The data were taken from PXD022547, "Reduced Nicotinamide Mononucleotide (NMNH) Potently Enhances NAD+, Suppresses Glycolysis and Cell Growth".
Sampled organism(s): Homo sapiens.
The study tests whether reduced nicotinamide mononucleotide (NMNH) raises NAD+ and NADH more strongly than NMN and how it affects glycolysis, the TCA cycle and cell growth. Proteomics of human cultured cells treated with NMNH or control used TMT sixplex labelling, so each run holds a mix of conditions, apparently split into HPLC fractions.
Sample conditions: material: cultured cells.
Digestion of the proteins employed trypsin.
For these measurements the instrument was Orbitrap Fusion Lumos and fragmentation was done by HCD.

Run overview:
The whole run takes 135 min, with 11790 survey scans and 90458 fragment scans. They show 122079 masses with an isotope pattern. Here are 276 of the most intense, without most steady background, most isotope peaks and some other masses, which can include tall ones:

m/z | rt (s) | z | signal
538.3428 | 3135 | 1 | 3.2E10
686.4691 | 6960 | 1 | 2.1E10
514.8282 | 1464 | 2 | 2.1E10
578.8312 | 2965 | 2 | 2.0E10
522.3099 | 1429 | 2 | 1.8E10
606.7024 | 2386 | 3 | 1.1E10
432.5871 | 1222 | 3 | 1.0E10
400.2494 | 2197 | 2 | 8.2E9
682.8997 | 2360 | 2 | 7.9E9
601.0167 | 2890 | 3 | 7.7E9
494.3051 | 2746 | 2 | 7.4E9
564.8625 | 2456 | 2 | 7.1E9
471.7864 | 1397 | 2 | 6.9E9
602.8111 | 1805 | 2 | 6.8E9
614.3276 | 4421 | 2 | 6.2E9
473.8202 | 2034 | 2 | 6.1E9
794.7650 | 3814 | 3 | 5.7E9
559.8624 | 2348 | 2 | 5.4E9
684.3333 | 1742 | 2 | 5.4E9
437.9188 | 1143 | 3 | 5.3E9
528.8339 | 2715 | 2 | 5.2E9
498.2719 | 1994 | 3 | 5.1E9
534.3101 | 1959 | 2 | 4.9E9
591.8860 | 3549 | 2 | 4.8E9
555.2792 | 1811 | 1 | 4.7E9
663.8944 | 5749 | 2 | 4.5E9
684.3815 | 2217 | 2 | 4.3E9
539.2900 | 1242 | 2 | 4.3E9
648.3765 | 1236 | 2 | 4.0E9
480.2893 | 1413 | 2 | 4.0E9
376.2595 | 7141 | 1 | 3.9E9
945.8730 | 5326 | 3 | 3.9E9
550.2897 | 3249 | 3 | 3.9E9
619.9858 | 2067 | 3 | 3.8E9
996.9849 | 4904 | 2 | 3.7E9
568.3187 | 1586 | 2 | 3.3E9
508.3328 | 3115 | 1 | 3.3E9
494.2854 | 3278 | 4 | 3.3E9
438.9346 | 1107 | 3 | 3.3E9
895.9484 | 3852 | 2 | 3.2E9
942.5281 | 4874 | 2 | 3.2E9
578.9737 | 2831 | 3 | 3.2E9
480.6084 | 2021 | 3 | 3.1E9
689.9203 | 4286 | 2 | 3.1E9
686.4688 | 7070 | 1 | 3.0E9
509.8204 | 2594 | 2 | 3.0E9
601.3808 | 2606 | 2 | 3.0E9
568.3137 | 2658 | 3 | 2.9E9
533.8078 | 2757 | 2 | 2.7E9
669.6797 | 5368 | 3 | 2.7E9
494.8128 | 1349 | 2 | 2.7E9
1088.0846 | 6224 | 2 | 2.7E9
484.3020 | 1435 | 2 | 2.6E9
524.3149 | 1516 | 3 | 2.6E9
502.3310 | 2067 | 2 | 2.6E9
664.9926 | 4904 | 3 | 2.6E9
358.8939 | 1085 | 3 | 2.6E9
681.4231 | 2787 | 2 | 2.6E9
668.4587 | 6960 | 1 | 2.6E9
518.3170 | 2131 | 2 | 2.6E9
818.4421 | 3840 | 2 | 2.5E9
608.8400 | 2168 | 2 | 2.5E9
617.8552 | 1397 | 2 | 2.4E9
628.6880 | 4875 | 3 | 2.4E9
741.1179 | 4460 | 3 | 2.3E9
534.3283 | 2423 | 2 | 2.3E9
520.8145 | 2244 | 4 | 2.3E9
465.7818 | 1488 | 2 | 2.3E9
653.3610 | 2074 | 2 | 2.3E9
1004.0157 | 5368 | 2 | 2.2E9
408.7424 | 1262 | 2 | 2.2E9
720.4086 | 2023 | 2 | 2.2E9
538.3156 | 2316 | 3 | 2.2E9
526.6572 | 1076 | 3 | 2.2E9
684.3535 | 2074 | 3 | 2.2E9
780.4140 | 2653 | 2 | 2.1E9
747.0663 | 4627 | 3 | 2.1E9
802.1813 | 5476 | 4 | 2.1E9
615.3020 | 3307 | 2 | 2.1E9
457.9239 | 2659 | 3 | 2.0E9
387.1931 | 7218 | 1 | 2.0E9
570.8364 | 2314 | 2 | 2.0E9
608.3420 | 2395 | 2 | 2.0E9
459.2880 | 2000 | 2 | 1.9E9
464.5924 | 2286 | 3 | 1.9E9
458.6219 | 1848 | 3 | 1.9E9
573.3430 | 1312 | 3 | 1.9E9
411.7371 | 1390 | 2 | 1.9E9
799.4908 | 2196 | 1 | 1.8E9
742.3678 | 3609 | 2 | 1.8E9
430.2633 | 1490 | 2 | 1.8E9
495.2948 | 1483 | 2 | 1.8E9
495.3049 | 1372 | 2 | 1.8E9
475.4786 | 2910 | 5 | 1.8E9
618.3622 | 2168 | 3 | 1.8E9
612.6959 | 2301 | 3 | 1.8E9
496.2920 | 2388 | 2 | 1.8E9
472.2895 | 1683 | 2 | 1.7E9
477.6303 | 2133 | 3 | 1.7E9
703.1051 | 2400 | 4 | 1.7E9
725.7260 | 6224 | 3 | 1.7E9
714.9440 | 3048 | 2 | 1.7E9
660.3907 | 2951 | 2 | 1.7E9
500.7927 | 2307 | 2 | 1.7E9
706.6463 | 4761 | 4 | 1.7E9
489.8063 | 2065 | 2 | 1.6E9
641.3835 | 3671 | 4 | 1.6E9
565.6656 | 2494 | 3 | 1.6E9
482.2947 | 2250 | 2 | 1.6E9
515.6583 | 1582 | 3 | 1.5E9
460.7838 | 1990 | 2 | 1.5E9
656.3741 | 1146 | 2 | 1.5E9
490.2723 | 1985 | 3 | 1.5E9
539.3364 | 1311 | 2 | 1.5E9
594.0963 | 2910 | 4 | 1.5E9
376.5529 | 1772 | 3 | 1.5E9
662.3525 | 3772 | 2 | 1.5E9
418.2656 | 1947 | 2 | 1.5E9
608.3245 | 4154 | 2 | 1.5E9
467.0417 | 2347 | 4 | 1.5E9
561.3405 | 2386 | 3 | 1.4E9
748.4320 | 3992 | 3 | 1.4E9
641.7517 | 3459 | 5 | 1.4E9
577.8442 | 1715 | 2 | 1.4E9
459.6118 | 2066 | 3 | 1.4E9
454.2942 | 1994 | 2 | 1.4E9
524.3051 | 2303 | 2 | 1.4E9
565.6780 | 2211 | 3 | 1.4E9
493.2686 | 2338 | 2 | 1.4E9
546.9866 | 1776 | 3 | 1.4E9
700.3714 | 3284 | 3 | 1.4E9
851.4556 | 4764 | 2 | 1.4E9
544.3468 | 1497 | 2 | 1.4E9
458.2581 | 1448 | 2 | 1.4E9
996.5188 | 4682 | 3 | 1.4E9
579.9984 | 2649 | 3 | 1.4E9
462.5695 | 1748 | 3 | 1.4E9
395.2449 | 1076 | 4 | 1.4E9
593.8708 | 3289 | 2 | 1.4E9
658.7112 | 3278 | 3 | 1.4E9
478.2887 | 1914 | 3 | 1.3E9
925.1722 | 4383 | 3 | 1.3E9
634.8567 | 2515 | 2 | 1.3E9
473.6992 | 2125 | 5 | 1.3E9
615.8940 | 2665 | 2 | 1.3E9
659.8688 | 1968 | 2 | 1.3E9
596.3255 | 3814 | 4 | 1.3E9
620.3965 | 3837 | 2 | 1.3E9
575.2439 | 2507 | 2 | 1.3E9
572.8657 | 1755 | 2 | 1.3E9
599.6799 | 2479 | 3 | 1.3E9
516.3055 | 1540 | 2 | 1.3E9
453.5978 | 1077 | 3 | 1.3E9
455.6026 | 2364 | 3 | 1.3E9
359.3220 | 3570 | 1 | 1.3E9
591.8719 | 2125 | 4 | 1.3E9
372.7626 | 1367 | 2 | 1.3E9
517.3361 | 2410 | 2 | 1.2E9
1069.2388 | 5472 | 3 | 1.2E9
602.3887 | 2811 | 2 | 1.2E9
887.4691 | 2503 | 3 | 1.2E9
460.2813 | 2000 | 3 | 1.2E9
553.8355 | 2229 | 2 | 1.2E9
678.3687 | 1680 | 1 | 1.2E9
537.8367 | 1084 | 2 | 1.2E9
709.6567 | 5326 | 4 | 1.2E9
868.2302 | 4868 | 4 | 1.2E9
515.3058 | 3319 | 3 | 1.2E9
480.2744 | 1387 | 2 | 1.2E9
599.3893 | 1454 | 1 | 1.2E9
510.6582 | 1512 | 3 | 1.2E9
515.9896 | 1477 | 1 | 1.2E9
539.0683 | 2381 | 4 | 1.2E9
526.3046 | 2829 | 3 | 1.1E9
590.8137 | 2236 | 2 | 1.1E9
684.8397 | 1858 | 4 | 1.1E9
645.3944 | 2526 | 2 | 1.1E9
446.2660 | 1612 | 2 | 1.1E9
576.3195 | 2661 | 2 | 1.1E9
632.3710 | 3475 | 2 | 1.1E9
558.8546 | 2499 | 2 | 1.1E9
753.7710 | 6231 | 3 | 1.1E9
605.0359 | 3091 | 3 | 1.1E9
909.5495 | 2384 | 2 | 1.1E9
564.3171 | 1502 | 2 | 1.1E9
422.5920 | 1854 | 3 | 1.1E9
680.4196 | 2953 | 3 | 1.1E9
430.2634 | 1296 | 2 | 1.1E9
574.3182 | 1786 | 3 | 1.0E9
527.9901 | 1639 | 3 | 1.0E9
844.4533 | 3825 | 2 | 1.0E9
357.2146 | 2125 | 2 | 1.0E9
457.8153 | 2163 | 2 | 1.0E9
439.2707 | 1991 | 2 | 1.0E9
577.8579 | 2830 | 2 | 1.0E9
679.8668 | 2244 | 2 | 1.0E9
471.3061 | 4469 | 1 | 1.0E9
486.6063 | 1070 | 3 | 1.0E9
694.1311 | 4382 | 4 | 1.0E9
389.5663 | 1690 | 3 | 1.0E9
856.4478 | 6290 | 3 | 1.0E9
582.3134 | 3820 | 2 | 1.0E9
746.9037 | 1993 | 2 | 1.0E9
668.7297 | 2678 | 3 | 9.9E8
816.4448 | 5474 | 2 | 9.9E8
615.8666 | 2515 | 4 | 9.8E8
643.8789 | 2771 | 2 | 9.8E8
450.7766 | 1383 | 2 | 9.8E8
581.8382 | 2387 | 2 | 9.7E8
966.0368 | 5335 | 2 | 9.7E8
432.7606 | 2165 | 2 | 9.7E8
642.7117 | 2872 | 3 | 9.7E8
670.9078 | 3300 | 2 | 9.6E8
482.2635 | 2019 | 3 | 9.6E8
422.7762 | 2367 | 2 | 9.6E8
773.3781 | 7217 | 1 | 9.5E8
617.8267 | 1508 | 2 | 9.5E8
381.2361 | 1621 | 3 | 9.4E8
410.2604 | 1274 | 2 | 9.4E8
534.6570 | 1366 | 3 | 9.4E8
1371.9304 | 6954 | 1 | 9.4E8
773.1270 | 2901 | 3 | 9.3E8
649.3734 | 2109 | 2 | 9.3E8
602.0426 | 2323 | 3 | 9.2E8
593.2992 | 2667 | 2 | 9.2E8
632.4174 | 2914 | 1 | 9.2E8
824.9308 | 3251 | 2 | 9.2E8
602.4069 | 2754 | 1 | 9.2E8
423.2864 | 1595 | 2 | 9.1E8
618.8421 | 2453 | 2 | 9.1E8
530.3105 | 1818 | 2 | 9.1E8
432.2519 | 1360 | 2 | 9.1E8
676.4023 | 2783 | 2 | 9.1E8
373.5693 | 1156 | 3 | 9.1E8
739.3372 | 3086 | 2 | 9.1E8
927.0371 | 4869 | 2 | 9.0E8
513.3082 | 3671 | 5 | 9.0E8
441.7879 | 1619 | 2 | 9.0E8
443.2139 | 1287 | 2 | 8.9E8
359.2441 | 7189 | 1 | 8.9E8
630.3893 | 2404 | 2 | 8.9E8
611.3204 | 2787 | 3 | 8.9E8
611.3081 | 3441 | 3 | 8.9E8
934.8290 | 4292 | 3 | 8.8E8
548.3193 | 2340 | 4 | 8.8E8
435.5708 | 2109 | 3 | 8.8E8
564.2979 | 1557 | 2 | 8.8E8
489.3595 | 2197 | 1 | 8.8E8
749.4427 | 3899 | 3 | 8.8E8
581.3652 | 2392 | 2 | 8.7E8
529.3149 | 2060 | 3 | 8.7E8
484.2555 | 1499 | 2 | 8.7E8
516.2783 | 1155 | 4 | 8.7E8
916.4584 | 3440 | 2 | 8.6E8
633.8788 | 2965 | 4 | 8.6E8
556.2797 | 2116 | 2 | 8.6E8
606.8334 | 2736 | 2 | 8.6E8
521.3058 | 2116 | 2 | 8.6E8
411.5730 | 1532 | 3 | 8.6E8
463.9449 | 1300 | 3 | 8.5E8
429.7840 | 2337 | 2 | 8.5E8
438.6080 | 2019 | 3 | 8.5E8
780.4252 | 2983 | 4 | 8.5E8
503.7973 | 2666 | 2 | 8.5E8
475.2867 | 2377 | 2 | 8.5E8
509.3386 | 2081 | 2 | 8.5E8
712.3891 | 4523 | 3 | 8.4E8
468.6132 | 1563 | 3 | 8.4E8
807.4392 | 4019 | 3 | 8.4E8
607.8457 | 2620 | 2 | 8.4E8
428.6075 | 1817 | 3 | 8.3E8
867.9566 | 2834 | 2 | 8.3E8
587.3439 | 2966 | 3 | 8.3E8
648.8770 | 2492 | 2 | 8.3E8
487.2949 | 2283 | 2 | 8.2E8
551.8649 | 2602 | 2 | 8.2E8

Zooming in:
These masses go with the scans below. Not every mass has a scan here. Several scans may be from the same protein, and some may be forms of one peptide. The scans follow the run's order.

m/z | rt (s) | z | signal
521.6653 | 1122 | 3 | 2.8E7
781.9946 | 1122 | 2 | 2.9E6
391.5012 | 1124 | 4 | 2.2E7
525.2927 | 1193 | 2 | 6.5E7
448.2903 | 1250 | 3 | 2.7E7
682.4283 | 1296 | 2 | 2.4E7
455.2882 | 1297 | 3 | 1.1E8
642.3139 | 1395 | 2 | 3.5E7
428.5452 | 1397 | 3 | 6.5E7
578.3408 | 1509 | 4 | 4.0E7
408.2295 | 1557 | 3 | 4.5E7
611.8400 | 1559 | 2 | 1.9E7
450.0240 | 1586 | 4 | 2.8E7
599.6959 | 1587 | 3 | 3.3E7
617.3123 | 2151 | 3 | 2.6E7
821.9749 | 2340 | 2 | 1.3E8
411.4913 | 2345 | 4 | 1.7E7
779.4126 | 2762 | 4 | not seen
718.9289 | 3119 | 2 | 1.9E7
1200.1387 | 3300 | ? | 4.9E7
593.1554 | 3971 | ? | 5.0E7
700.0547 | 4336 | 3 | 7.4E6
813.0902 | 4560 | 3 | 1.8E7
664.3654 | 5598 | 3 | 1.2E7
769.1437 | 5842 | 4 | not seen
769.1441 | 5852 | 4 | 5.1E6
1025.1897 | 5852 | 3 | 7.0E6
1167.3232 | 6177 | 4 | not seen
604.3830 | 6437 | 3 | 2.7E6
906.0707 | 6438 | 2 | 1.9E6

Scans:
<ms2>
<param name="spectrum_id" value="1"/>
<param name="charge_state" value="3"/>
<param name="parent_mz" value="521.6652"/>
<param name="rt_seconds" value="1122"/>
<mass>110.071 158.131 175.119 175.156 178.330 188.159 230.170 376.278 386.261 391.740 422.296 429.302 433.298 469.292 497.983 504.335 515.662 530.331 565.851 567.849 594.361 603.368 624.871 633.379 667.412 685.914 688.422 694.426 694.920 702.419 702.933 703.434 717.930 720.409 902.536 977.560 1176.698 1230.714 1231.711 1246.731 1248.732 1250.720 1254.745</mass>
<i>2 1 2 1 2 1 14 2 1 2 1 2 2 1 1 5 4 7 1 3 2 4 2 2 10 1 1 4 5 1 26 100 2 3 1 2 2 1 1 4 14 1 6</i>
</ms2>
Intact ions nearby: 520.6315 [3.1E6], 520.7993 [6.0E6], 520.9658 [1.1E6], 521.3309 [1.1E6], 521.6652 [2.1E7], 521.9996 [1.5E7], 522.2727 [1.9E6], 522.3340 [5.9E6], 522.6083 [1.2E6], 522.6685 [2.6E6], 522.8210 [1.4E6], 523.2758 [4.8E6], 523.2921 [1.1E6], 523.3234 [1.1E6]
Labelled peaks: 230.17 cleaved tag; 376.28 y1; 422.30 b4++; 429.30 b2; 433.30 y2; 504.34 y3; 515.66 precursor-H2O+++; 530.33 b6++; 565.85 b7++; 567.85 y7++; 594.36 b8++; 633.38 y4; 720.41 y5
Best candidate: AK(tmt)GK(tmt)SEAGK(tmt)
Conf.: 0.90

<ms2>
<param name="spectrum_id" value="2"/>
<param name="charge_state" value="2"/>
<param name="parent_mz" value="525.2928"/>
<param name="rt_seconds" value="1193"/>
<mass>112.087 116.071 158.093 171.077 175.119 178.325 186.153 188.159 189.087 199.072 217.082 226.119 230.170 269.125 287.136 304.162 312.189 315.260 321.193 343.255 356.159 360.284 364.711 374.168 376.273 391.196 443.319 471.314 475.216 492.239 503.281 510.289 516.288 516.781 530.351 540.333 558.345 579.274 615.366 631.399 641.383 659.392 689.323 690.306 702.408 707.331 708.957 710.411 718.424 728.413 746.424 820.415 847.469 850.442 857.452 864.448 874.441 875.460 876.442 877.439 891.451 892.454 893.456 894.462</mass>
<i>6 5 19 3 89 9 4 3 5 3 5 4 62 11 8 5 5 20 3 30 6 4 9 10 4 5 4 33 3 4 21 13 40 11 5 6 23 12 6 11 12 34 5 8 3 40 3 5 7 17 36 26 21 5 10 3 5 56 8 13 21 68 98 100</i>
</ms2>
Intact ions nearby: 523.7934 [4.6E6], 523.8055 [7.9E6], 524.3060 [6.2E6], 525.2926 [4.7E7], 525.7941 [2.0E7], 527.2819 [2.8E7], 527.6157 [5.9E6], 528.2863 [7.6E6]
Labelled peaks: 112.09 immonium R-NH3; 158.09 y1-NH3; 171.08 ST-H2O internal; 175.12 y1; 189.09 ST internal; 199.07 SE-H2O internal; 217.08 SE internal; 230.17 cleaved tag; 287.14 y2-NH3; 304.16 y2; 315.26 a1; 343.26 b1; 374.17 y3-NH3; 391.20 y3; 443.32 a2; 471.31 b2; 475.22 y4-NH3; 492.24 y4; 516.29 precursor-H2O++; 516.78 precursor-NH3++; 530.35 a3; 540.33 b3-H2O; 558.35 b3; 579.27 y5; 631.40 a4; 641.38 b4-H2O; 659.39 b4; 689.32 y6-H2O; 690.31 y6-NH3; 707.33 y6; 728.41 b5-H2O; 746.42 b5; 847.47 a6; 857.45 b6-H2O; 875.46 b6
Best candidate: (tmt)-LQSTSER
Conf.: 0.99

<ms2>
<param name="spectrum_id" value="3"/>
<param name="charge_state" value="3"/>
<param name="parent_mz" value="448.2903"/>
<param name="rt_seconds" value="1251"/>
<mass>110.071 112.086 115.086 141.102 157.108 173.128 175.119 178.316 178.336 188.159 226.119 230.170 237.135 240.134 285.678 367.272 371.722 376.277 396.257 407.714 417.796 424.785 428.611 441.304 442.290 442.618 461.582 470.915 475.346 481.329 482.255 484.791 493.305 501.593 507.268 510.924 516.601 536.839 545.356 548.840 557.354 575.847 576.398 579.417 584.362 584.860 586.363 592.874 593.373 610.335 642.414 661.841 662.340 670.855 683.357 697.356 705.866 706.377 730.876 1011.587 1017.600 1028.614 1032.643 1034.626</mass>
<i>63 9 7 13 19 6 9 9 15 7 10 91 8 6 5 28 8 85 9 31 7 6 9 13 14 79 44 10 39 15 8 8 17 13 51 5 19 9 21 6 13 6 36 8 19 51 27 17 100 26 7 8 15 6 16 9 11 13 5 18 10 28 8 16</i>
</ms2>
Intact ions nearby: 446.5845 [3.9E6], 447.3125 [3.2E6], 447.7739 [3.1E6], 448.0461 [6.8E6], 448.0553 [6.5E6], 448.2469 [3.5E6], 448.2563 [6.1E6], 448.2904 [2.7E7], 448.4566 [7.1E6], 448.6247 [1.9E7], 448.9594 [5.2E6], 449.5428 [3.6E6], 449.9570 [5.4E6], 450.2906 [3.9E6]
Labelled peaks: 112.09 immonium R-NH3; 230.17 cleaved tag; 237.14 b2-NH3; 367.27 y2++; 376.28 y1; 396.26 y6+++; 424.79 y3++; 442.29 precursor-H2O+++; 442.62 precursor-NH3+++; 481.33 y4++; 536.84 y5-NH3++; 545.36 y5++; 610.34 b5
Best candidate: RPQIDK(tmt)K(tmt)
Conf.: 0.99

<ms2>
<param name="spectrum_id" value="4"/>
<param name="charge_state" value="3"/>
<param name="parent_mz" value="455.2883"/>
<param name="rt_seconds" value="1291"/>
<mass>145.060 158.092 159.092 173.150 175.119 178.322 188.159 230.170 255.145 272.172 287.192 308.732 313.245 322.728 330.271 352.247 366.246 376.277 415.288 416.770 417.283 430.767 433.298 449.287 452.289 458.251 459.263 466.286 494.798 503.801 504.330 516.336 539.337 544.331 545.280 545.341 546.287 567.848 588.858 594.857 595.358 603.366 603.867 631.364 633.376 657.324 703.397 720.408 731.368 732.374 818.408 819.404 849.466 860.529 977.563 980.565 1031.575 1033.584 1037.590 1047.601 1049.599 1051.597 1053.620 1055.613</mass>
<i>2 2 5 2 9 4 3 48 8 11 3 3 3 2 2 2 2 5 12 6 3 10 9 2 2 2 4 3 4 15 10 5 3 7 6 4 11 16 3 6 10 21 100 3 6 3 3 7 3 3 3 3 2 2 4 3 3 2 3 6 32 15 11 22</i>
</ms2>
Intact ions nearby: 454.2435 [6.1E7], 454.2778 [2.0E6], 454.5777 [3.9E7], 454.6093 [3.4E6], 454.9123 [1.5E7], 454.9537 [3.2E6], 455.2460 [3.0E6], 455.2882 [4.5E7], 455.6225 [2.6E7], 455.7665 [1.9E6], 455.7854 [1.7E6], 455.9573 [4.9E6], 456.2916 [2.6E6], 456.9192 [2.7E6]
Against scan 1, this peptide measures about 199.13 Da lighter. Recurring here: scan 1's y1, y2, y3, y4 and y5. Shifted by that mass, divided by the ion's charge: that scan's b4++ to 322.73 (b2++ here), b6++ to 430.77 (b4++ here), b7++ to 466.29 (b5++ here), b8++ to 494.80 (b6++ here).
Labelled peaks: 230.17 cleaved tag; 287.19 b1; 322.73 b2++; 366.25 b3++; 376.28 y1; 415.29 y2-H2O; 430.77 b4++; 433.30 y2; 449.29 precursor-H2O+++; 466.29 b5++; 494.80 b6++; 504.33 y3; 539.34 y6++; 633.38 y4; 720.41 y5; 860.53 b4
Best candidate: (tmt)-GK(tmt)SEAGK(tmt)
Conf.: 0.90

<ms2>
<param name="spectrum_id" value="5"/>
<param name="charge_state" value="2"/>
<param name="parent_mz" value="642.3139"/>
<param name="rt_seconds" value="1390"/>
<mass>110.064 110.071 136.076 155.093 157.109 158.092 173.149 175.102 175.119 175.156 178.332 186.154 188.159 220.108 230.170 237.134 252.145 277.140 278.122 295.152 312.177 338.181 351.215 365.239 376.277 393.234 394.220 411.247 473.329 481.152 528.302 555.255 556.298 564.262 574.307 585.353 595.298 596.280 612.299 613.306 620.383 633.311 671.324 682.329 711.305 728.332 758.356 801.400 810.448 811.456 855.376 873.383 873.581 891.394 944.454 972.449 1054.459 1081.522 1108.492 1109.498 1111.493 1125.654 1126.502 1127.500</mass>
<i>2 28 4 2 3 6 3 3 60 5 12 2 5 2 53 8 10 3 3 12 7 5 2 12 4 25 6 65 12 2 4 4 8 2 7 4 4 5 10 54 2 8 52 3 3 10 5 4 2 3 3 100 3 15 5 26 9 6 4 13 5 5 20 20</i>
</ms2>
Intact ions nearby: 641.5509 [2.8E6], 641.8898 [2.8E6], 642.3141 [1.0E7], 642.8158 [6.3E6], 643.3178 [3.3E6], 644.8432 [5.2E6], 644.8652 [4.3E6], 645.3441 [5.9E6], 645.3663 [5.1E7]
Labelled peaks: 110.07 immonium H; 136.08 immonium Y; 157.11 y1-H2O; 158.09 y1-NH3; 175.12 y1; 230.17 cleaved tag; 237.13 VH internal; 295.15 y2-NH3; 312.18 y2; 365.24 a1; 393.23 b1; 394.22 y3-NH3; 411.25 y3; 528.30 a2; 555.26 b7++; 556.30 b2; 595.30 y5-H2O; 596.28 y5-NH3; 613.31 y5; 633.31 precursor-H2O++; 671.32 b3; 711.31 y6-NH3; 728.33 y6; 758.36 b4; 855.38 b5-H2O; 873.38 b5; 891.39 y7; 944.45 a6; 972.45 b6; 1109.50 b7
Best candidate: (tmt)-YYN(deam)SDVHR
Conf.: 0.99

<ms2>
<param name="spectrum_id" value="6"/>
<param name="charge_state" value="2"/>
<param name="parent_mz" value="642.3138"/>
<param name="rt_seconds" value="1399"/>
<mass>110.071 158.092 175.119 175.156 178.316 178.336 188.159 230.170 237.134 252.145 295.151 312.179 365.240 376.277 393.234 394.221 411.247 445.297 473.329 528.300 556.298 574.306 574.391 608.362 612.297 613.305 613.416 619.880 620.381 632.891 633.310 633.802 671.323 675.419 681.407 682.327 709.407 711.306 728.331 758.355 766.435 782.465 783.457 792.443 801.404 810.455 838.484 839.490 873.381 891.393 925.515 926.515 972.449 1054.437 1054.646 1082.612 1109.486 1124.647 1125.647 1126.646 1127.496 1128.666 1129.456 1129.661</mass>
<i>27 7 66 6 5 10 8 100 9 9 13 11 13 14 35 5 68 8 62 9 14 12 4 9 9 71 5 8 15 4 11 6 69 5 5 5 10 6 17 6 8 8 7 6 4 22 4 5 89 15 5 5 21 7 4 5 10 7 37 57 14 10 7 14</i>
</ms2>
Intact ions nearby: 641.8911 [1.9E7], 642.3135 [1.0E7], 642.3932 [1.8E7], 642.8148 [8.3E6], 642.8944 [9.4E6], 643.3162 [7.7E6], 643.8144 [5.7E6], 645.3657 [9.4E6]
Same precursor as scan 5 and at about the same time. Recurring here: that scan's b5, b6, y1, y2, y3, y5, y6 and y7.
Labelled peaks: 110.07 immonium H; 158.09 y1-NH3; 175.12 y1; 230.17 cleaved tag; 237.13 VH internal; 295.15 y2-NH3; 312.18 y2; 365.24 a1; 393.23 b1; 394.22 y3-NH3; 411.25 y3; 528.30 a2; 556.30 b2; 613.31 y5; 633.31 precursor-H2O++; 633.80 precursor-NH3++; 671.32 b3; 711.31 y6-NH3; 728.33 y6; 758.36 b4; 873.38 b5; 891.39 y7; 972.45 b6
Best candidate: (tmt)-YYN(deam)SDVHR
Conf.: 0.99

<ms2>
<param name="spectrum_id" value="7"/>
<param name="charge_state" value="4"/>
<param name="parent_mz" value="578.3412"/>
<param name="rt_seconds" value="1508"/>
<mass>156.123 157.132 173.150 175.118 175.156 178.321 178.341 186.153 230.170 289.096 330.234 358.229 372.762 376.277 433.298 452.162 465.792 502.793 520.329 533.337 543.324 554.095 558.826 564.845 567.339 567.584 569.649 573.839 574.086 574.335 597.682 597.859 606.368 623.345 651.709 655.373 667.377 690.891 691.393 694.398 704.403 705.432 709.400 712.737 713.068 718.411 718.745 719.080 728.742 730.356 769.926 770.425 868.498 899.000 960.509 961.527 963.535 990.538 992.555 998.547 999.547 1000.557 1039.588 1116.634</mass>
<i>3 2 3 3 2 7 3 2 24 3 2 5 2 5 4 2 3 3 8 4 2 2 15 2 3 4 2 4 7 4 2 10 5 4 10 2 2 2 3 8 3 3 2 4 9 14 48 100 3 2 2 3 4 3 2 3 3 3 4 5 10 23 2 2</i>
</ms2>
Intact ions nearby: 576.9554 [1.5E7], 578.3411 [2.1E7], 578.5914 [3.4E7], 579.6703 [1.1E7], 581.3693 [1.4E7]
Labelled peaks: 230.17 cleaved tag; 330.23 a1; 358.23 b1; 376.28 y1; 433.30 y2; 465.79 b5++; 520.33 y3; 533.34 y6++; 558.83 b7++; 573.84 precursor-H2O++++; 574.09 precursor-NH3++++; 574.34 precursor-NH3++++ isotope; 597.68 b11+++; 597.86 y7++; 623.35 b8++; 651.71 y13+++; 655.37 y8++; 690.89 y9++; 691.39 y9++ isotope; 769.93 y11++; 770.43 y11++ isotope; 1116.63 b7
Best candidate: (tmt)-QGK(tmt)GTADETSK(tmt)SGK(tmt)
Conf.: 0.99

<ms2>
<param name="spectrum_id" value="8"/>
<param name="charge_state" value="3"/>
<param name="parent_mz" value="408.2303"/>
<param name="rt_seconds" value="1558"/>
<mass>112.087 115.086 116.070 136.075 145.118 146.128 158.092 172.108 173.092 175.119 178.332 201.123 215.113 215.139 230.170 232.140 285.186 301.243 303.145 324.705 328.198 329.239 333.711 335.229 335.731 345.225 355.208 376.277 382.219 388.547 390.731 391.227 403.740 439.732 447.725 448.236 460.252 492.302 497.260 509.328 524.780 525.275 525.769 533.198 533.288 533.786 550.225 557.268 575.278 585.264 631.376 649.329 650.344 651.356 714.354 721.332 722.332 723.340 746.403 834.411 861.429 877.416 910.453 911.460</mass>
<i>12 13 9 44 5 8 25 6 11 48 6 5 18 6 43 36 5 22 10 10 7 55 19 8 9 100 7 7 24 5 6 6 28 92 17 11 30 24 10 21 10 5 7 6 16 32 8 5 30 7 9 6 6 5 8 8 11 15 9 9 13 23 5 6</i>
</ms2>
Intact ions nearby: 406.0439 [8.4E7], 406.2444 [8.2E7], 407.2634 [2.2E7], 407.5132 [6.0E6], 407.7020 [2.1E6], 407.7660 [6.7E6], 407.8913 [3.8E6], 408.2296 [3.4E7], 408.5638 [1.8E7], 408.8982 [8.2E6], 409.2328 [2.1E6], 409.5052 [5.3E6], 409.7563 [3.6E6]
Labelled peaks: 112.09 immonium R-NH3; 136.08 immonium Y; 158.09 y1-NH3; 175.12 y1; 215.11 y2-NH3; 230.17 cleaved tag; 232.14 y2; 301.24 a1; 324.71 b3++; 328.20 y3-NH3; 329.24 b1; 345.23 y3; 382.22 b4++; 439.73 b5++; 447.73 y7++; 460.25 y4; 492.30 b2; 524.78 b7++; 550.23 YRDD internal; 557.27 y5-H2O; 575.28 y5; 631.38 b3-NH3; 714.35 y6-NH3; 746.40 b4-NH3; 861.43 b5-NH3; 877.42 y7-NH3
Best candidate: (tmt)-VYRDDIGR
Conf.: 0.99

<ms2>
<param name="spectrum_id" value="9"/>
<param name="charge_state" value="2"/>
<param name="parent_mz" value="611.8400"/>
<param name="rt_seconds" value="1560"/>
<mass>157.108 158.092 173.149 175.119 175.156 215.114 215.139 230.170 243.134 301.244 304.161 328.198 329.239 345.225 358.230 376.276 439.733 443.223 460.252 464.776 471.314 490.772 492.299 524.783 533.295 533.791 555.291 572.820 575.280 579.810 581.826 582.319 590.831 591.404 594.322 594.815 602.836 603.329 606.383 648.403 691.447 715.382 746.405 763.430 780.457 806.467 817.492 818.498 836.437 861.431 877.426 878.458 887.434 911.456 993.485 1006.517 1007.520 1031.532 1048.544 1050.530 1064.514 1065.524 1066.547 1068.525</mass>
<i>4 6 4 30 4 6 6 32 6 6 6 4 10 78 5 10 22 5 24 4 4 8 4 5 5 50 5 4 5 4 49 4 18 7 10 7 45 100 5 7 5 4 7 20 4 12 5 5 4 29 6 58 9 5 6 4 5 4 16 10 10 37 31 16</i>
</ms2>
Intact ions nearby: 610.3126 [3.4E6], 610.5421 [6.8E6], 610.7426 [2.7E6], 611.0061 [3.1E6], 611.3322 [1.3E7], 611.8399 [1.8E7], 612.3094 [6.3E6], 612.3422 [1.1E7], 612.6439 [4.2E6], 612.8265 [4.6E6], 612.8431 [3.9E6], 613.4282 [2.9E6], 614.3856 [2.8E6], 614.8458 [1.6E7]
Same neutral mass as scan 8, in a different charge state and at about the same time. Recurring here: scan 8's b1, b2, b5++, b7++, y1, y3, y4 and y5.
Labelled peaks: 157.11 y1-H2O; 158.09 y1-NH3; 175.12 y1; 215.11 y2-NH3; 230.17 cleaved tag; 301.24 a1; 328.20 y3-NH3; 329.24 b1; 345.23 y3; 439.73 b5++; 443.22 y4-NH3; 460.25 y4; 492.30 b2; 524.78 b7++; 575.28 y5; 602.84 precursor-H2O++; 603.33 precursor-NH3++; 648.40 b3; 746.41 b4-NH3; 763.43 b4; 861.43 b5-NH3; 878.46 b5; 1031.53 b7-NH3
Best candidate: (tmt)-VYRDDIGR
Conf.: 0.99

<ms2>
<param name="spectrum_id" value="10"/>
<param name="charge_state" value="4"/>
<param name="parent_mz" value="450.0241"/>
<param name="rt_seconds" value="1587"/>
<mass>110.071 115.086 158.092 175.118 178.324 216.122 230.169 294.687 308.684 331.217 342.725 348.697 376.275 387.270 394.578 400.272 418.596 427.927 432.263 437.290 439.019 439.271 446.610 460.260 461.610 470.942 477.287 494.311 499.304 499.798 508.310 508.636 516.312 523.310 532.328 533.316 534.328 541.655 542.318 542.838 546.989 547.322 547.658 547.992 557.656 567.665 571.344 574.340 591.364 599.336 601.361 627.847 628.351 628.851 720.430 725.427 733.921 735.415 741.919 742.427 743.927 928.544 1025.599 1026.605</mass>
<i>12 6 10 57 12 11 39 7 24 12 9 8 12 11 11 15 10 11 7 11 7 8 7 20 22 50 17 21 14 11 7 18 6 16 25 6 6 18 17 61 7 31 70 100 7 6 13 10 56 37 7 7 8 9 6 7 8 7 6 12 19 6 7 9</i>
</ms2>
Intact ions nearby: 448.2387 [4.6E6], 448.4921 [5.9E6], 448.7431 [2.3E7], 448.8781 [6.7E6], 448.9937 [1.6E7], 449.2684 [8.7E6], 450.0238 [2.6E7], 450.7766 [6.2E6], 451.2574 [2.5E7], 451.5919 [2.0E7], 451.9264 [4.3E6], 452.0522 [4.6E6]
Labelled peaks: 158.09 y1-NH3; 175.12 y1; 230.17 cleaved tag; 308.68 b3++; 331.22 b1; 348.70 b4-NH3++; 387.27 y3; 394.58 y8+++; 427.93 b7+++; 432.26 a2; 437.29 y5++; 446.61 y9+++; 460.26 b2; 470.94 b8+++; 494.31 y6++; 508.64 b9+++; 516.31 y4; 534.33 y7-NH3++; 541.66 b10+++; 542.84 y7++; 591.36 y8++; 599.34 b3-NH3; 725.43 y10-NH3++
Best candidate: (tmt)-TERPPNK(tmt)EIVR
Conf.: 0.99

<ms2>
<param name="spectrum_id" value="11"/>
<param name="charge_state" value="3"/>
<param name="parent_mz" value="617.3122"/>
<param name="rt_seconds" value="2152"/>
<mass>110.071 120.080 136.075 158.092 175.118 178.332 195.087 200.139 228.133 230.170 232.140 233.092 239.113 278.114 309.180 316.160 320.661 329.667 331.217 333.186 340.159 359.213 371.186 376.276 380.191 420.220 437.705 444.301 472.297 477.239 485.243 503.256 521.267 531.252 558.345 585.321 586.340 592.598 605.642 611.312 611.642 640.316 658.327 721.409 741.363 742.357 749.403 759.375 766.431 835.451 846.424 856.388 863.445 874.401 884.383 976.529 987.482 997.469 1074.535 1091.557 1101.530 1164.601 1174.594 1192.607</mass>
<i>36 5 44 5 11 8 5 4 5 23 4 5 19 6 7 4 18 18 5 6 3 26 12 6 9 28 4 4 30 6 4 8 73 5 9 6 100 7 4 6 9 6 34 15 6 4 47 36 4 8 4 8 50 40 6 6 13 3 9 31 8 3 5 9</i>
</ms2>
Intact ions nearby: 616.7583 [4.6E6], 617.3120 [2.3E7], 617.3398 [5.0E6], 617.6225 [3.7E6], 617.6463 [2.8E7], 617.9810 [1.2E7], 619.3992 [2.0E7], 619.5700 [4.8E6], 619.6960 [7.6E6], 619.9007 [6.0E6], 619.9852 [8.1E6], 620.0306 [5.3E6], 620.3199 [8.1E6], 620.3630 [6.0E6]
Labelled peaks: 110.07 immonium H; 136.08 immonium Y; 158.09 y1-NH3; 175.12 y1; 200.14 LN-CO internal; 228.13 LN internal; 230.17 cleaved tag; 232.14 y2; 239.11 TH internal; 278.11 NY internal; 316.16 y3-NH3; 320.66 y6-H2O++; 329.67 y6++; 331.22 a1; 333.19 y3; 340.16 THT internal; 359.21 b1; 371.19 y7-H2O++; 380.19 y7++; 420.22 y4; 437.71 y8++; 444.30 a2; 472.30 b2; 485.24 y9-H2O++; 503.26 y5-H2O; 521.27 y5; 558.35 a3; 586.34 b3; 611.31 precursor-H2O+++; 611.64 precursor-NH3+++; 640.32 y6-H2O; 658.33 y6; 721.41 a4; 741.36 y7-H2O; 749.40 b4; 759.38 y7; 835.45 a5; 846.42 b5-NH3; 856.39 y8-H2O; 863.45 b5; 874.40 y8; 976.53 b6; 987.48 y9; 1074.54 b7-NH3; 1091.56 b7; 1101.53 y10; 1174.59 b8-H2O; 1192.61 b8
Best candidate: (tmt)-ELNYNLDTHTSTGR
Conf.: 0.99

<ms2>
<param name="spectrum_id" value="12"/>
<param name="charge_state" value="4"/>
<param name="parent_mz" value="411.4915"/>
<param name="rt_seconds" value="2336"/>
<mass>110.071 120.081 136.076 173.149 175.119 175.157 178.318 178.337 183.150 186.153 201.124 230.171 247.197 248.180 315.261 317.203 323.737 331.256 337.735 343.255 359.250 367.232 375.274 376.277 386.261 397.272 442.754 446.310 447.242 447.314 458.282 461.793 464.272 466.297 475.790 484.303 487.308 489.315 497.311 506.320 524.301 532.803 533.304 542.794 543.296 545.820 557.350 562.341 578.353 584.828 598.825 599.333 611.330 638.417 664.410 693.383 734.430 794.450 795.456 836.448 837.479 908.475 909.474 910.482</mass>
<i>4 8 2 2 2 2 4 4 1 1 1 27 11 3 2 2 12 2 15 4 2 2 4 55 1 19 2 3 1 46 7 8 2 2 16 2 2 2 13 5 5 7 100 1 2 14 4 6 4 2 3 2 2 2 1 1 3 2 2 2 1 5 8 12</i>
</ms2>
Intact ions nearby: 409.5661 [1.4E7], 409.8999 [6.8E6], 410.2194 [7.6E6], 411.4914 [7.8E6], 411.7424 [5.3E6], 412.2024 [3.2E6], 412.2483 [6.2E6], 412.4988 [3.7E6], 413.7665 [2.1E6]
Labelled peaks: 120.08 immonium F; 230.17 cleaved tag; 317.20 b1; 337.74 b2++; 359.25 y1-NH3; 376.28 y1; 447.31 y2; 475.79 b4++; 524.30 b5-H2O++; 533.30 b5++; 578.35 y3; 598.83 b6++; 693.38 y4
Best candidate: (tmt)-SK(tmt)FEDMAK(tmt)
Conf.: 0.98

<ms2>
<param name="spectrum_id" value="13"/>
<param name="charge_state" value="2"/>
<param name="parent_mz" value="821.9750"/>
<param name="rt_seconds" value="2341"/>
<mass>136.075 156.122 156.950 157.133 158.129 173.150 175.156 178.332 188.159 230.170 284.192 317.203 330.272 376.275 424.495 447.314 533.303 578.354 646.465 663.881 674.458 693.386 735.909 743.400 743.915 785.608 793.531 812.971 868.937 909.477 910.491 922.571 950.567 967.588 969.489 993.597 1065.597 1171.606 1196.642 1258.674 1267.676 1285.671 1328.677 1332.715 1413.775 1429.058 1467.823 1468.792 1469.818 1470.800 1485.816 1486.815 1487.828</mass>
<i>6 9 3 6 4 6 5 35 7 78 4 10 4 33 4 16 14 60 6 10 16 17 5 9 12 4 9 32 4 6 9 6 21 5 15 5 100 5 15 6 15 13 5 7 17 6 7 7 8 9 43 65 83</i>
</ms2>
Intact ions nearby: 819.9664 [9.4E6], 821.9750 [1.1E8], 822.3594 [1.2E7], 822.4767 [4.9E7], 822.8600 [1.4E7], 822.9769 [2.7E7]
Same neutral mass as scan 12, at another charge and at about the same time. Recurring here: that scan's b1, b5++, y1, y2, y3 and y4.
Labelled peaks: 230.17 cleaved tag; 317.20 b1; 376.28 y1; 447.31 y2; 533.30 b5++; 578.35 y3; 646.47 a2; 663.88 y7++; 674.46 b2; 693.39 y4; 793.53 a3; 812.97 precursor-H2O++; 922.57 a4; 950.57 b4; 969.49 y6; 1065.60 b5; 1196.64 b6; 1267.68 b7
Best candidate: (tmt)-SK(tmt)FEDMAK(tmt)
Conf.: 0.99

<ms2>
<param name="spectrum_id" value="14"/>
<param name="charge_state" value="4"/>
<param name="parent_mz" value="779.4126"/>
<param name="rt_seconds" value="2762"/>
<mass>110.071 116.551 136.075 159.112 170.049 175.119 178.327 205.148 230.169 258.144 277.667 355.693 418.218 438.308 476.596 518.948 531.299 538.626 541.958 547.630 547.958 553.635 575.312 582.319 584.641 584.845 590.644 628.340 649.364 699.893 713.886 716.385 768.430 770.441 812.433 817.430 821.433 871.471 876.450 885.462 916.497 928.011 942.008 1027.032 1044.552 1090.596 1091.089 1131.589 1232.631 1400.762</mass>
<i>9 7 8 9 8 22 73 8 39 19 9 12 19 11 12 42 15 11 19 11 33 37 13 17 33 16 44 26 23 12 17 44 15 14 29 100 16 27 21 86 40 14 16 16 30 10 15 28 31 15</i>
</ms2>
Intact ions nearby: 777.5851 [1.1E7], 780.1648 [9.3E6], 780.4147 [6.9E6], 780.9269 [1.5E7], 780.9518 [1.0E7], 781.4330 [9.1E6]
Labelled peaks: 110.07 immonium H; 175.12 y1; 230.17 cleaved tag; 258.14 VTG internal; 355.69 b4++; 418.22 y3; 518.95 b9+++; 531.30 y4; 547.96 b10+++; 582.32 b3; 584.85 b6++; 590.64 b11+++; 628.34 b12+++; 649.36 b7++; 713.89 b8++; 716.39 y6; 812.43 b10-H2O++; 817.43 y7; 821.43 b10++; 876.45 b11-H2O++; 885.46 b11++; 916.50 y8; 942.01 b12++; 1027.03 b14-H2O++; 1044.55 y9; 1131.59 y10; 1232.63 y11
Best candidate: (tmt)-SQHQTK(tmt)EEQSQITSQVTGQIGWR
Conf.: 0.99

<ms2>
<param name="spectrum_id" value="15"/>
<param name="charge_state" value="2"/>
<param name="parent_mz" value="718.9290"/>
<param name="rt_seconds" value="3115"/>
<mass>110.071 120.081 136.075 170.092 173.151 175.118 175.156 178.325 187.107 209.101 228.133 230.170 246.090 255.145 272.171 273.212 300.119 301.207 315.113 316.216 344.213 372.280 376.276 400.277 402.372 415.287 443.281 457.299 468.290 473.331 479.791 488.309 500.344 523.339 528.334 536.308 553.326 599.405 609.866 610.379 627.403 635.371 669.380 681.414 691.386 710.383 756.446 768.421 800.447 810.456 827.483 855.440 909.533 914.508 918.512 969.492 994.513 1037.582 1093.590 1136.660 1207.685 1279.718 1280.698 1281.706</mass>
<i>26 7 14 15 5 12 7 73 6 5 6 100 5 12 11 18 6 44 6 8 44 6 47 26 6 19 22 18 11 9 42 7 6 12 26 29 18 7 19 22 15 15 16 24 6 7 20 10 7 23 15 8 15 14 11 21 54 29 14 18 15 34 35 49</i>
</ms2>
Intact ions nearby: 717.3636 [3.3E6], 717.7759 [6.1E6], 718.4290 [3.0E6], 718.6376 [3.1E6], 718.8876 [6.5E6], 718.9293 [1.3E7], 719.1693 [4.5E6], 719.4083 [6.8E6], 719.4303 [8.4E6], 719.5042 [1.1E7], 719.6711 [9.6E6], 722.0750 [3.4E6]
Labelled peaks: 120.08 immonium F; 230.17 cleaved tag; 273.21 a1; 301.21 b1; 372.28 a2; 376.28 y1; 400.28 b2; 523.34 y2; 610.38 b4-H2O; 914.51 b7; 1037.58 y7; 1136.66 y8
Best candidate: (tmt)-AVVESQAFK(tmt)
Conf.: 0.25
Next best: (tmt)-AVVEQSAFK(tmt) (0.05); anything else (0.70)
The peaks leave doubt about the order of one residue pair.

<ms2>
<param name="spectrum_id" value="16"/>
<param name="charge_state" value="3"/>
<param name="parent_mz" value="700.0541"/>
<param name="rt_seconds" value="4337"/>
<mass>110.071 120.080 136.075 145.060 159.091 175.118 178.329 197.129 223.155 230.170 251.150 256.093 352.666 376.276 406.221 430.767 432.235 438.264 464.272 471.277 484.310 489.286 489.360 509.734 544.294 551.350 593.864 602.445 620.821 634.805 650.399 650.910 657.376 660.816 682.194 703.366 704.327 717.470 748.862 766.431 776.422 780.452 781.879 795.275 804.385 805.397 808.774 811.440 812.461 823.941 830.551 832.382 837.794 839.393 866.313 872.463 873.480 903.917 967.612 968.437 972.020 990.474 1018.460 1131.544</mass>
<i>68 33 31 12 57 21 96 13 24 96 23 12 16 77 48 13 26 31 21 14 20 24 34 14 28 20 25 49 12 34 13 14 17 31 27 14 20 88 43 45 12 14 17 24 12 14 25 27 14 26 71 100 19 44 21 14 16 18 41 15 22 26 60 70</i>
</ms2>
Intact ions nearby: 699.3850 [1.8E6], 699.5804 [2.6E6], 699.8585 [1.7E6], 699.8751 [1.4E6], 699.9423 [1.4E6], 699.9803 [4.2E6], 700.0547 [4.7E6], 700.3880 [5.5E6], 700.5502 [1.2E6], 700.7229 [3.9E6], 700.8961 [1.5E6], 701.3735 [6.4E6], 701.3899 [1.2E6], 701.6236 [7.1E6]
Labelled peaks: 110.07 immonium H; 159.09 immonium W; 223.16 LH-CO internal; 230.17 cleaved tag; 251.15 LH internal; 376.28 y1; 484.31 y6++; 489.36 y2; 544.29 b3; 602.45 y3; 634.81 b8++; 704.33 b4; 717.47 y4; 748.86 b10++; 804.39 a5; 805.40 b11++; 830.55 y5; 832.38 b5; 967.61 y6; 1018.46 b6; 1131.54 b7
Best candidate: (tmt)-QGEC(cam)QWLHLDLIK(tmt)
Conf.: 0.99

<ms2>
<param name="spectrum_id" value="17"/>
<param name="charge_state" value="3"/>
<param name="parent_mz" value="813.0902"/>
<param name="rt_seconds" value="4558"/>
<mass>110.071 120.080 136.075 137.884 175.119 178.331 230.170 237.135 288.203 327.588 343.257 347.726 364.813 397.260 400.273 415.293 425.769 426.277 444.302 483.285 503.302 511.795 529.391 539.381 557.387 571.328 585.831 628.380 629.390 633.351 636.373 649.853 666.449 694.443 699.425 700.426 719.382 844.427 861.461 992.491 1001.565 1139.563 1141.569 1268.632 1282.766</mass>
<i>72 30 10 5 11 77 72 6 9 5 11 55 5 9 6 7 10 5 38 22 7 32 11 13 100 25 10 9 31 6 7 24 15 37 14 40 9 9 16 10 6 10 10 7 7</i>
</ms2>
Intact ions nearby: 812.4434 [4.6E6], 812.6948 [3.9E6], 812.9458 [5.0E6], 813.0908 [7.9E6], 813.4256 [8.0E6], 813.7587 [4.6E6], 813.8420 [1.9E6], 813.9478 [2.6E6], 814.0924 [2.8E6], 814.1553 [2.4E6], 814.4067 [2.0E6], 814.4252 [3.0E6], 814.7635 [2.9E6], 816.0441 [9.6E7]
Labelled peaks: 110.07 immonium H; 120.08 immonium F; 230.17 cleaved tag; 237.14 HV internal; 343.26 b1; 347.73 b4++; 397.26 b5++; 425.77 b6++; 444.30 b2; 483.29 b7++; 511.80 b8++; 529.39 a3; 539.38 b3-H2O; 557.39 b3; 636.37 FMK(tmt) internal; 649.85 b10++; 666.45 a4; 694.44 b4; 844.43 y5-NH3; 861.46 y5; 992.49 y6; 1139.56 y7
Best candidate: (tmt)-LTLHVGDGFEFMK(tmt)QNQD
Conf.: 0.99

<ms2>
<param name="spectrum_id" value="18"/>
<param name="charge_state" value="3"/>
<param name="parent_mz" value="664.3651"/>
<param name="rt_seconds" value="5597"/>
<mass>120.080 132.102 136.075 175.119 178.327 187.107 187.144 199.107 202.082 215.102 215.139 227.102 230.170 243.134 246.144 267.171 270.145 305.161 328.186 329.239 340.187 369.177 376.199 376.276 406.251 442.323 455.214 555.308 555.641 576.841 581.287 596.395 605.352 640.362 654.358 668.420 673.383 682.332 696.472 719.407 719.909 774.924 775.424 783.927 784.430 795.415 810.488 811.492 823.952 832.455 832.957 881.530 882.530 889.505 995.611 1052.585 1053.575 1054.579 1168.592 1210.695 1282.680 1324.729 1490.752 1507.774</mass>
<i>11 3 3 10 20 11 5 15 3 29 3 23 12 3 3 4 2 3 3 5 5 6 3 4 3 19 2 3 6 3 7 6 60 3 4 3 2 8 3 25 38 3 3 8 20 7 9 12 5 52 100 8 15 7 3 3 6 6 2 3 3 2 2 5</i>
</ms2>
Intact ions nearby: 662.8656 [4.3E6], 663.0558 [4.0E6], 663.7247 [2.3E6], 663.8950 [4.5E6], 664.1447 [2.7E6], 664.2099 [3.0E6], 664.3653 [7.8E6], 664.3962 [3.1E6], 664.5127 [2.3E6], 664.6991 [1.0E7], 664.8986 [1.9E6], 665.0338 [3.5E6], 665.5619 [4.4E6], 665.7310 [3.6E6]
Labelled peaks: 175.12 y1; 230.17 cleaved tag; 406.25 y7++; 775.42 y14++; 811.49 y7; 823.95 y15++; 882.53 y8
Best candidate: (tmt)-DPDPWTPAALIPEALR
Conf.: 0.90

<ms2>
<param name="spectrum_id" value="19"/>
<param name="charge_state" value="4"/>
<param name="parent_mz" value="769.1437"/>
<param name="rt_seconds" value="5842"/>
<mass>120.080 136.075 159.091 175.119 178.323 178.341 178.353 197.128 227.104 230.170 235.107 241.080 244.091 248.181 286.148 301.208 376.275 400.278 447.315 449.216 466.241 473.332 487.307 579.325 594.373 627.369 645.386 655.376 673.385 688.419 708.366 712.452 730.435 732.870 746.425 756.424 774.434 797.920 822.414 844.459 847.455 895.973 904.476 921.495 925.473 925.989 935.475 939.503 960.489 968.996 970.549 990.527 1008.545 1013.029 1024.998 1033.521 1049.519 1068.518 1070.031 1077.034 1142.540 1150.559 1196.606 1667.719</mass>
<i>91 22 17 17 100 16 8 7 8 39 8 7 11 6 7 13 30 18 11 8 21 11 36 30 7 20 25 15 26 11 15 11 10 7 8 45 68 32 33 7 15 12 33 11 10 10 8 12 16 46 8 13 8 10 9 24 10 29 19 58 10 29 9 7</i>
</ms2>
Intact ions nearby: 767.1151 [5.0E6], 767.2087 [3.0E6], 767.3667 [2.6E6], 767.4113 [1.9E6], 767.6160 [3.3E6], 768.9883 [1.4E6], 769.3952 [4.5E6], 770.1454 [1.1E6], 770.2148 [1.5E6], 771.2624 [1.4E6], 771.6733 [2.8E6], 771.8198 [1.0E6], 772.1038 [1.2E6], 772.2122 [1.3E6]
Labelled peaks: 120.08 immonium F; 136.08 immonium Y; 159.09 immonium W; 175.12 y1; 230.17 cleaved tag; 235.11 FS internal; 244.09 EN internal; 286.15 y2-NH3; 301.21 b1; 400.28 b2; 449.22 y3-NH3; 466.24 y3; 487.31 b3; 579.33 y4; 655.38 b4-H2O; 673.39 b4; 708.37 y5; 732.87 y11-NH3++; 756.42 b5-H2O; 774.43 b5; 797.92 y12++; 822.41 y6; 847.46 y13++; 895.97 y14-NH3++; 904.48 y14++; 921.50 b6; 960.49 y15-NH3++; 969.00 y15++; 990.53 b7-H2O; 1008.55 b7; 1013.03 b15++; 1025.00 y16-NH3++; 1033.52 y16++; 1068.52 y17-NH3++; 1070.03 b16++; 1077.03 y17++; 1150.56 y18++; 1196.61 y9
Best candidate: (tmt)-AVSWTFSEENVIREFNLNELYQR
Conf.: 0.99

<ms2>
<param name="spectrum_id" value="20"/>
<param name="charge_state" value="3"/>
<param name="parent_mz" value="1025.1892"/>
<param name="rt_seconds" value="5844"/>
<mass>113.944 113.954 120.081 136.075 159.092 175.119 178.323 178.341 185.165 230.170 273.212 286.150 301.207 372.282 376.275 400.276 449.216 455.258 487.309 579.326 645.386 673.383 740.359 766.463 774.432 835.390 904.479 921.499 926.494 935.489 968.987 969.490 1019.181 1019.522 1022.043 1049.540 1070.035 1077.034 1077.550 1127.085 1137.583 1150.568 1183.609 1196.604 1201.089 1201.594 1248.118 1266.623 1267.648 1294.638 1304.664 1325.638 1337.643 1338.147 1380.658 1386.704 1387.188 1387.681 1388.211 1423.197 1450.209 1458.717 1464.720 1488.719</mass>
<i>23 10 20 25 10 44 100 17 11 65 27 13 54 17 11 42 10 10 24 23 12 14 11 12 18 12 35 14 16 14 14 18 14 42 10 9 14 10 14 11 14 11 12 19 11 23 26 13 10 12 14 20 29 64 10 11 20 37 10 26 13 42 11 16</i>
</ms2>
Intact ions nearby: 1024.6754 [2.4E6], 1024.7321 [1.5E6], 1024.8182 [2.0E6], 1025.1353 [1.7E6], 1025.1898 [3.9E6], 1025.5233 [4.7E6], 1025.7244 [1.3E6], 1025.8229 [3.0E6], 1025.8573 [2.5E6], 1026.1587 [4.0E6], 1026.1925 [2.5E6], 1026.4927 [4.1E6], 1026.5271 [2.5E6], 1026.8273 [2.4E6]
Same neutral mass as scan 19, at another charge and at about the same time. Recurring here: that scan's b16++, y1, y4, y9, y14++, y15++, y17++ and y18++.
Labelled peaks: 120.08 immonium F; 136.08 immonium Y; 159.09 immonium W; 175.12 y1; 230.17 cleaved tag; 273.21 a1; 286.15 y2-NH3; 301.21 b1; 372.28 a2; 400.28 b2; 449.22 y3-NH3; 487.31 b3; 579.33 y4; 673.38 b4; 774.43 b5; 904.48 y14++; 921.50 b6; 935.49 y7; 968.99 y15++; 969.49 y15++ isotope; 1019.18 precursor-H2O+++; 1019.52 precursor-NH3+++; 1049.54 y8; 1070.04 b16++; 1077.03 y17++; 1137.58 b8; 1150.57 y18++; 1183.61 b18++; 1196.60 y9; 1201.09 y19++; 1201.59 y19++ isotope; 1248.12 b19++; 1266.62 b9; 1304.66 b20++; 1325.64 y10; 1337.64 y21++; 1338.15 y21++ isotope; 1380.66 b10; 1387.19 y22++; 1387.68 y22++ isotope; 1450.21 b22++; 1464.72 y11-NH3
Best candidate: (tmt)-AVSWTFSEENVIREFNLNELYQR
Conf.: 0.99

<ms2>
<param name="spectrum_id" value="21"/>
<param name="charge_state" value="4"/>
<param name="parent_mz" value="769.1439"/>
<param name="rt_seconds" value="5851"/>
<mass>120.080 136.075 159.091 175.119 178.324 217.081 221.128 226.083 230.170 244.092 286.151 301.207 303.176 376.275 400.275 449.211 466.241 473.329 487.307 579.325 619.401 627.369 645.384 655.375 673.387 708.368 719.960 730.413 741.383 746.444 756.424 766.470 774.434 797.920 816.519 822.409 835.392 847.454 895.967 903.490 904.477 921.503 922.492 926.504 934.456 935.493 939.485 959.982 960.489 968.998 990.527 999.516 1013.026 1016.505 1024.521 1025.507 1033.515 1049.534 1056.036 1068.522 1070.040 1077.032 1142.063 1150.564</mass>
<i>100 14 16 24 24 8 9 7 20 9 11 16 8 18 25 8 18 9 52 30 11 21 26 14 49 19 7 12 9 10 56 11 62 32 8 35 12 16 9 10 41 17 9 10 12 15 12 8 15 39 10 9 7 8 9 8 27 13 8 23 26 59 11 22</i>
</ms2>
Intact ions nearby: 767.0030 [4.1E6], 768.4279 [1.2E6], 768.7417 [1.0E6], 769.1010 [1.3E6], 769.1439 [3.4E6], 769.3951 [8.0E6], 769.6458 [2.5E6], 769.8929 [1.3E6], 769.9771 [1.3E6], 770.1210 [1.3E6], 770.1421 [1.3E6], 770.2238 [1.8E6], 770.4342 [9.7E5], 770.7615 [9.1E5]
The same neutral mass as scan 20, in a different charge state and at about the same time. Recurring here: scan 20's y1, y4, y7, y8, y14++, y15++, y17++ and y18++.
Labelled peaks: 120.08 immonium F; 136.08 immonium Y; 159.09 immonium W; 175.12 y1; 217.08 SE internal; 226.08 EN-H2O internal; 230.17 cleaved tag; 244.09 EN internal; 286.15 y2-NH3; 301.21 b1; 303.18 y2; 400.28 b2; 449.21 y3-NH3; 466.24 y3; 487.31 b3; 579.33 y4; 655.38 b4-H2O; 673.39 b4; 708.37 y5; 741.38 y11++; 746.44 a5; 756.42 b5-H2O; 774.43 b5; 797.92 y12++; 822.41 y6; 847.45 y13++; 895.97 y14-NH3++; 903.49 b6-H2O; 904.48 y14++; 921.50 b6; 935.49 y7; 939.49 b14++; 959.98 y15-H2O++; 960.49 y15-NH3++; 969.00 y15++; 990.53 b7-H2O; 1013.03 b15++; 1024.52 y16-H2O++; 1033.52 y16++; 1049.53 y8; 1068.52 y17-NH3++; 1070.04 b16++; 1077.03 y17++; 1142.06 y18-NH3++; 1150.56 y18++
Best candidate: (tmt)-AVSWTFSEENVIREFNLNELYQR
Conf.: 0.99

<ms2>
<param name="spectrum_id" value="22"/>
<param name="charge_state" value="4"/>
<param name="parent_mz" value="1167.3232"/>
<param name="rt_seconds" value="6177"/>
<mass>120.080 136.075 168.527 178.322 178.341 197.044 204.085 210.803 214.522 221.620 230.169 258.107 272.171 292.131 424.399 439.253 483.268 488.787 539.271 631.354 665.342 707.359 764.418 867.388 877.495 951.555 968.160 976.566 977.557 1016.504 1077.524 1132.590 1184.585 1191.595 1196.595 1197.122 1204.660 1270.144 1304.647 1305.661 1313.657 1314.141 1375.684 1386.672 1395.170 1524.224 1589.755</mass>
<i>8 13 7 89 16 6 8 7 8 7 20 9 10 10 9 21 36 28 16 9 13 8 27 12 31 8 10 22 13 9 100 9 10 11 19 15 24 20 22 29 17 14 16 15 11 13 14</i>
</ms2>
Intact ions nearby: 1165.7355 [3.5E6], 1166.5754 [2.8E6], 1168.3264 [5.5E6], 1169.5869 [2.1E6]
Labelled peaks: 120.08 immonium F; 136.08 immonium Y; 230.17 cleaved tag; 258.11 QE internal; 272.17 y2; 292.13 YQ internal; 483.27 y4; 539.27 y9++; 665.34 b4; 707.36 y6; 764.42 b5; 867.39 y7; 877.50 b6; 976.57 b7; 1077.52 y9; 1196.60 b19++; 1204.66 b9; 1270.14 b20++; 1304.65 y11; 1305.66 y11 isotope; 1313.66 b21++; 1375.68 y12; 1386.67 b22-NH3++; 1395.17 b22++
Best candidate: (tmt)-TYGNVLVLDGVIQC(cam)TERDEFSYQEMIANLPLC(cam)SHPNPR as its M+1 isotope
Conf.: 0.85
Next best: anything else (0.15)

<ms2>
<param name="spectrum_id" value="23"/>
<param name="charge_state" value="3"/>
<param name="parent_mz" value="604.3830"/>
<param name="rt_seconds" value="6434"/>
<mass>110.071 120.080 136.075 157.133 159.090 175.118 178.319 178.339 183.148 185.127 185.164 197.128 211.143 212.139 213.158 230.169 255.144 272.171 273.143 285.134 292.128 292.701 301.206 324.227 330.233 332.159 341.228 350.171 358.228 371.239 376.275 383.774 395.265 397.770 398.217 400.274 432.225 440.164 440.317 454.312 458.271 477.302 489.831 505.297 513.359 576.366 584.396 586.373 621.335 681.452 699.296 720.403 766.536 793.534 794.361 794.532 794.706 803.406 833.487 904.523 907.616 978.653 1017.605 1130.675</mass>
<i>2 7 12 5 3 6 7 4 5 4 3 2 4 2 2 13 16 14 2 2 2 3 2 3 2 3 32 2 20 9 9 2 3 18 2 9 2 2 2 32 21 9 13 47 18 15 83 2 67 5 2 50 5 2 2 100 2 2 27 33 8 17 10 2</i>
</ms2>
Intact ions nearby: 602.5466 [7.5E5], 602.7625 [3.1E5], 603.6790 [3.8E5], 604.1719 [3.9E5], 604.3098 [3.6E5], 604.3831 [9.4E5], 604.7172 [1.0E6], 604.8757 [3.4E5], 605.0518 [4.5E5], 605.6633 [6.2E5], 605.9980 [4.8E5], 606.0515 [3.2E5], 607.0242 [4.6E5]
Labelled peaks: 136.08 immonium Y; 157.13 LA-CO internal; 175.12 y1; 183.15 PL-CO internal; 185.13 LA internal; 185.16 VL-CO internal; 197.13 VP internal; 211.14 PL internal; 213.16 VL internal; 230.17 cleaved tag; 255.14 y2-NH3; 272.17 y2; 301.21 b1; 324.23 PLI internal; 332.16 VYS-H2O internal; 350.17 VYS internal; 371.24 y3; 395.27 LAPL internal; 400.27 b2; 458.27 y4; 513.36 b3; 584.40 b4; 621.34 y5; 681.45 b5; 720.40 y6; 766.54 a6; 794.53 b6; 833.49 y7; 904.52 y8; 907.62 b7; 978.65 b8; 1017.61 y9
Best candidate: (tmt)-AVLAPLIALVYSVPR
Conf.: 0.99

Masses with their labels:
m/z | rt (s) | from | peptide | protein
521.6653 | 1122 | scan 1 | AK(tmt)GK(tmt)SEAGK(tmt) | HMGB2
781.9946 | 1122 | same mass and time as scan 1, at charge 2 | AK(tmt)GK(tmt)SEAGK(tmt) | HMGB2
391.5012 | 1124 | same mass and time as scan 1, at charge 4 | AK(tmt)GK(tmt)SEAGK(tmt) | HMGB2
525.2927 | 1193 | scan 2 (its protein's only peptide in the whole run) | (tmt)-LQSTSER | YME1L1 (rests on one peptide)
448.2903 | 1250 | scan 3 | RPQIDK(tmt)K(tmt) | TMX2
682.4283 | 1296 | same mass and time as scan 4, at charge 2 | (tmt)-GK(tmt)SEAGK(tmt) | HMGB2
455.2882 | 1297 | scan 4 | (tmt)-GK(tmt)SEAGK(tmt) | HMGB2
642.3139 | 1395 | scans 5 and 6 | (tmt)-YYN(deam)SDVHR | SRM
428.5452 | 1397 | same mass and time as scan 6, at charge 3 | (tmt)-YYN(deam)SDVHR | SRM
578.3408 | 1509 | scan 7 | (tmt)-QGK(tmt)GTADETSK(tmt)SGK(tmt) | AP2M1
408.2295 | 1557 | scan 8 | (tmt)-VYRDDIGR | AP2M1
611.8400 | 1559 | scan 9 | (tmt)-VYRDDIGR | AP2M1
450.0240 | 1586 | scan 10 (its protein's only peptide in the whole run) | (tmt)-TERPPNK(tmt)EIVR | BAZ1B (rests on one peptide)
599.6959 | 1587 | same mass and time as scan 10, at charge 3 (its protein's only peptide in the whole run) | (tmt)-TERPPNK(tmt)EIVR | BAZ1B (rests on one peptide)
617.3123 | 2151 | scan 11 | (tmt)-ELNYNLDTHTSTGR | DIAPH3
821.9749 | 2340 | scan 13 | (tmt)-SK(tmt)FEDMAK(tmt) | HMGB2
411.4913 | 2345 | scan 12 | (tmt)-SK(tmt)FEDMAK(tmt) | HMGB2
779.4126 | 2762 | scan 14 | (tmt)-SQHQTK(tmt)EEQSQITSQVTGQIGWR | AP2M1
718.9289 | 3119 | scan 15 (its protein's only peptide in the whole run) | (tmt)-AVVESQAFK(tmt) (only a guess) | IQCN, if the peptide is right (rests on one peptide)
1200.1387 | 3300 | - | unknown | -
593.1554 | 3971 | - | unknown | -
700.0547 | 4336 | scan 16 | (tmt)-QGEC(cam)QWLHLDLIK(tmt) | SRM
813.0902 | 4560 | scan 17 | (tmt)-LTLHVGDGFEFMK(tmt)QNQD | SRM
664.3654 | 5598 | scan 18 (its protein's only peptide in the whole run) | (tmt)-DPDPWTPAALIPEALR | P3H3 (rests on one peptide)
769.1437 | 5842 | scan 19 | (tmt)-AVSWTFSEENVIREFNLNELYQR | TMX2
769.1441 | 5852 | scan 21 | (tmt)-AVSWTFSEENVIREFNLNELYQR | TMX2
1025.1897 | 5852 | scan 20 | (tmt)-AVSWTFSEENVIREFNLNELYQR | TMX2
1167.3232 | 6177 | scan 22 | (tmt)-TYGNVLVLDGVIQC(cam)TERDEFSYQEMIANLPLC(cam)SHPNPR as its M+1 isotope | SRM
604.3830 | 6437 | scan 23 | (tmt)-AVLAPLIALVYSVPR | TMX2
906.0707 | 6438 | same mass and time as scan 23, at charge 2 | (tmt)-AVLAPLIALVYSVPR | TMX2

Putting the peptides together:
- Scans 1, 4, 12 and 13: 3 peptides of High mobility group protein B2 (HMGB2, P26583). These scans cover residues 58-65 and 164-172 of its 209 residues.
- Scans 3, 19, 20, 21 and 23: 3 peptides of Thioredoxin-related transmembrane protein 2 (TMX2, Q9Y320). These scans cover residues 2-16, 232-238 and 241-263 of its 296 residues.
- Scans 5, 6, 16, 17 and 22: 4 peptides of Spermidine synthase (SRM, P19623). These scans cover residues 58-95, 149-165, 206-218 and 278-285 of its 302 residues.
- Scans 7, 8, 9 and 14: 3 peptides of AP-2 complex subunit mu (AP2M1, Q96CW1). These scans cover residues 19-26, 140-162 and 225-238 of its 435 residues.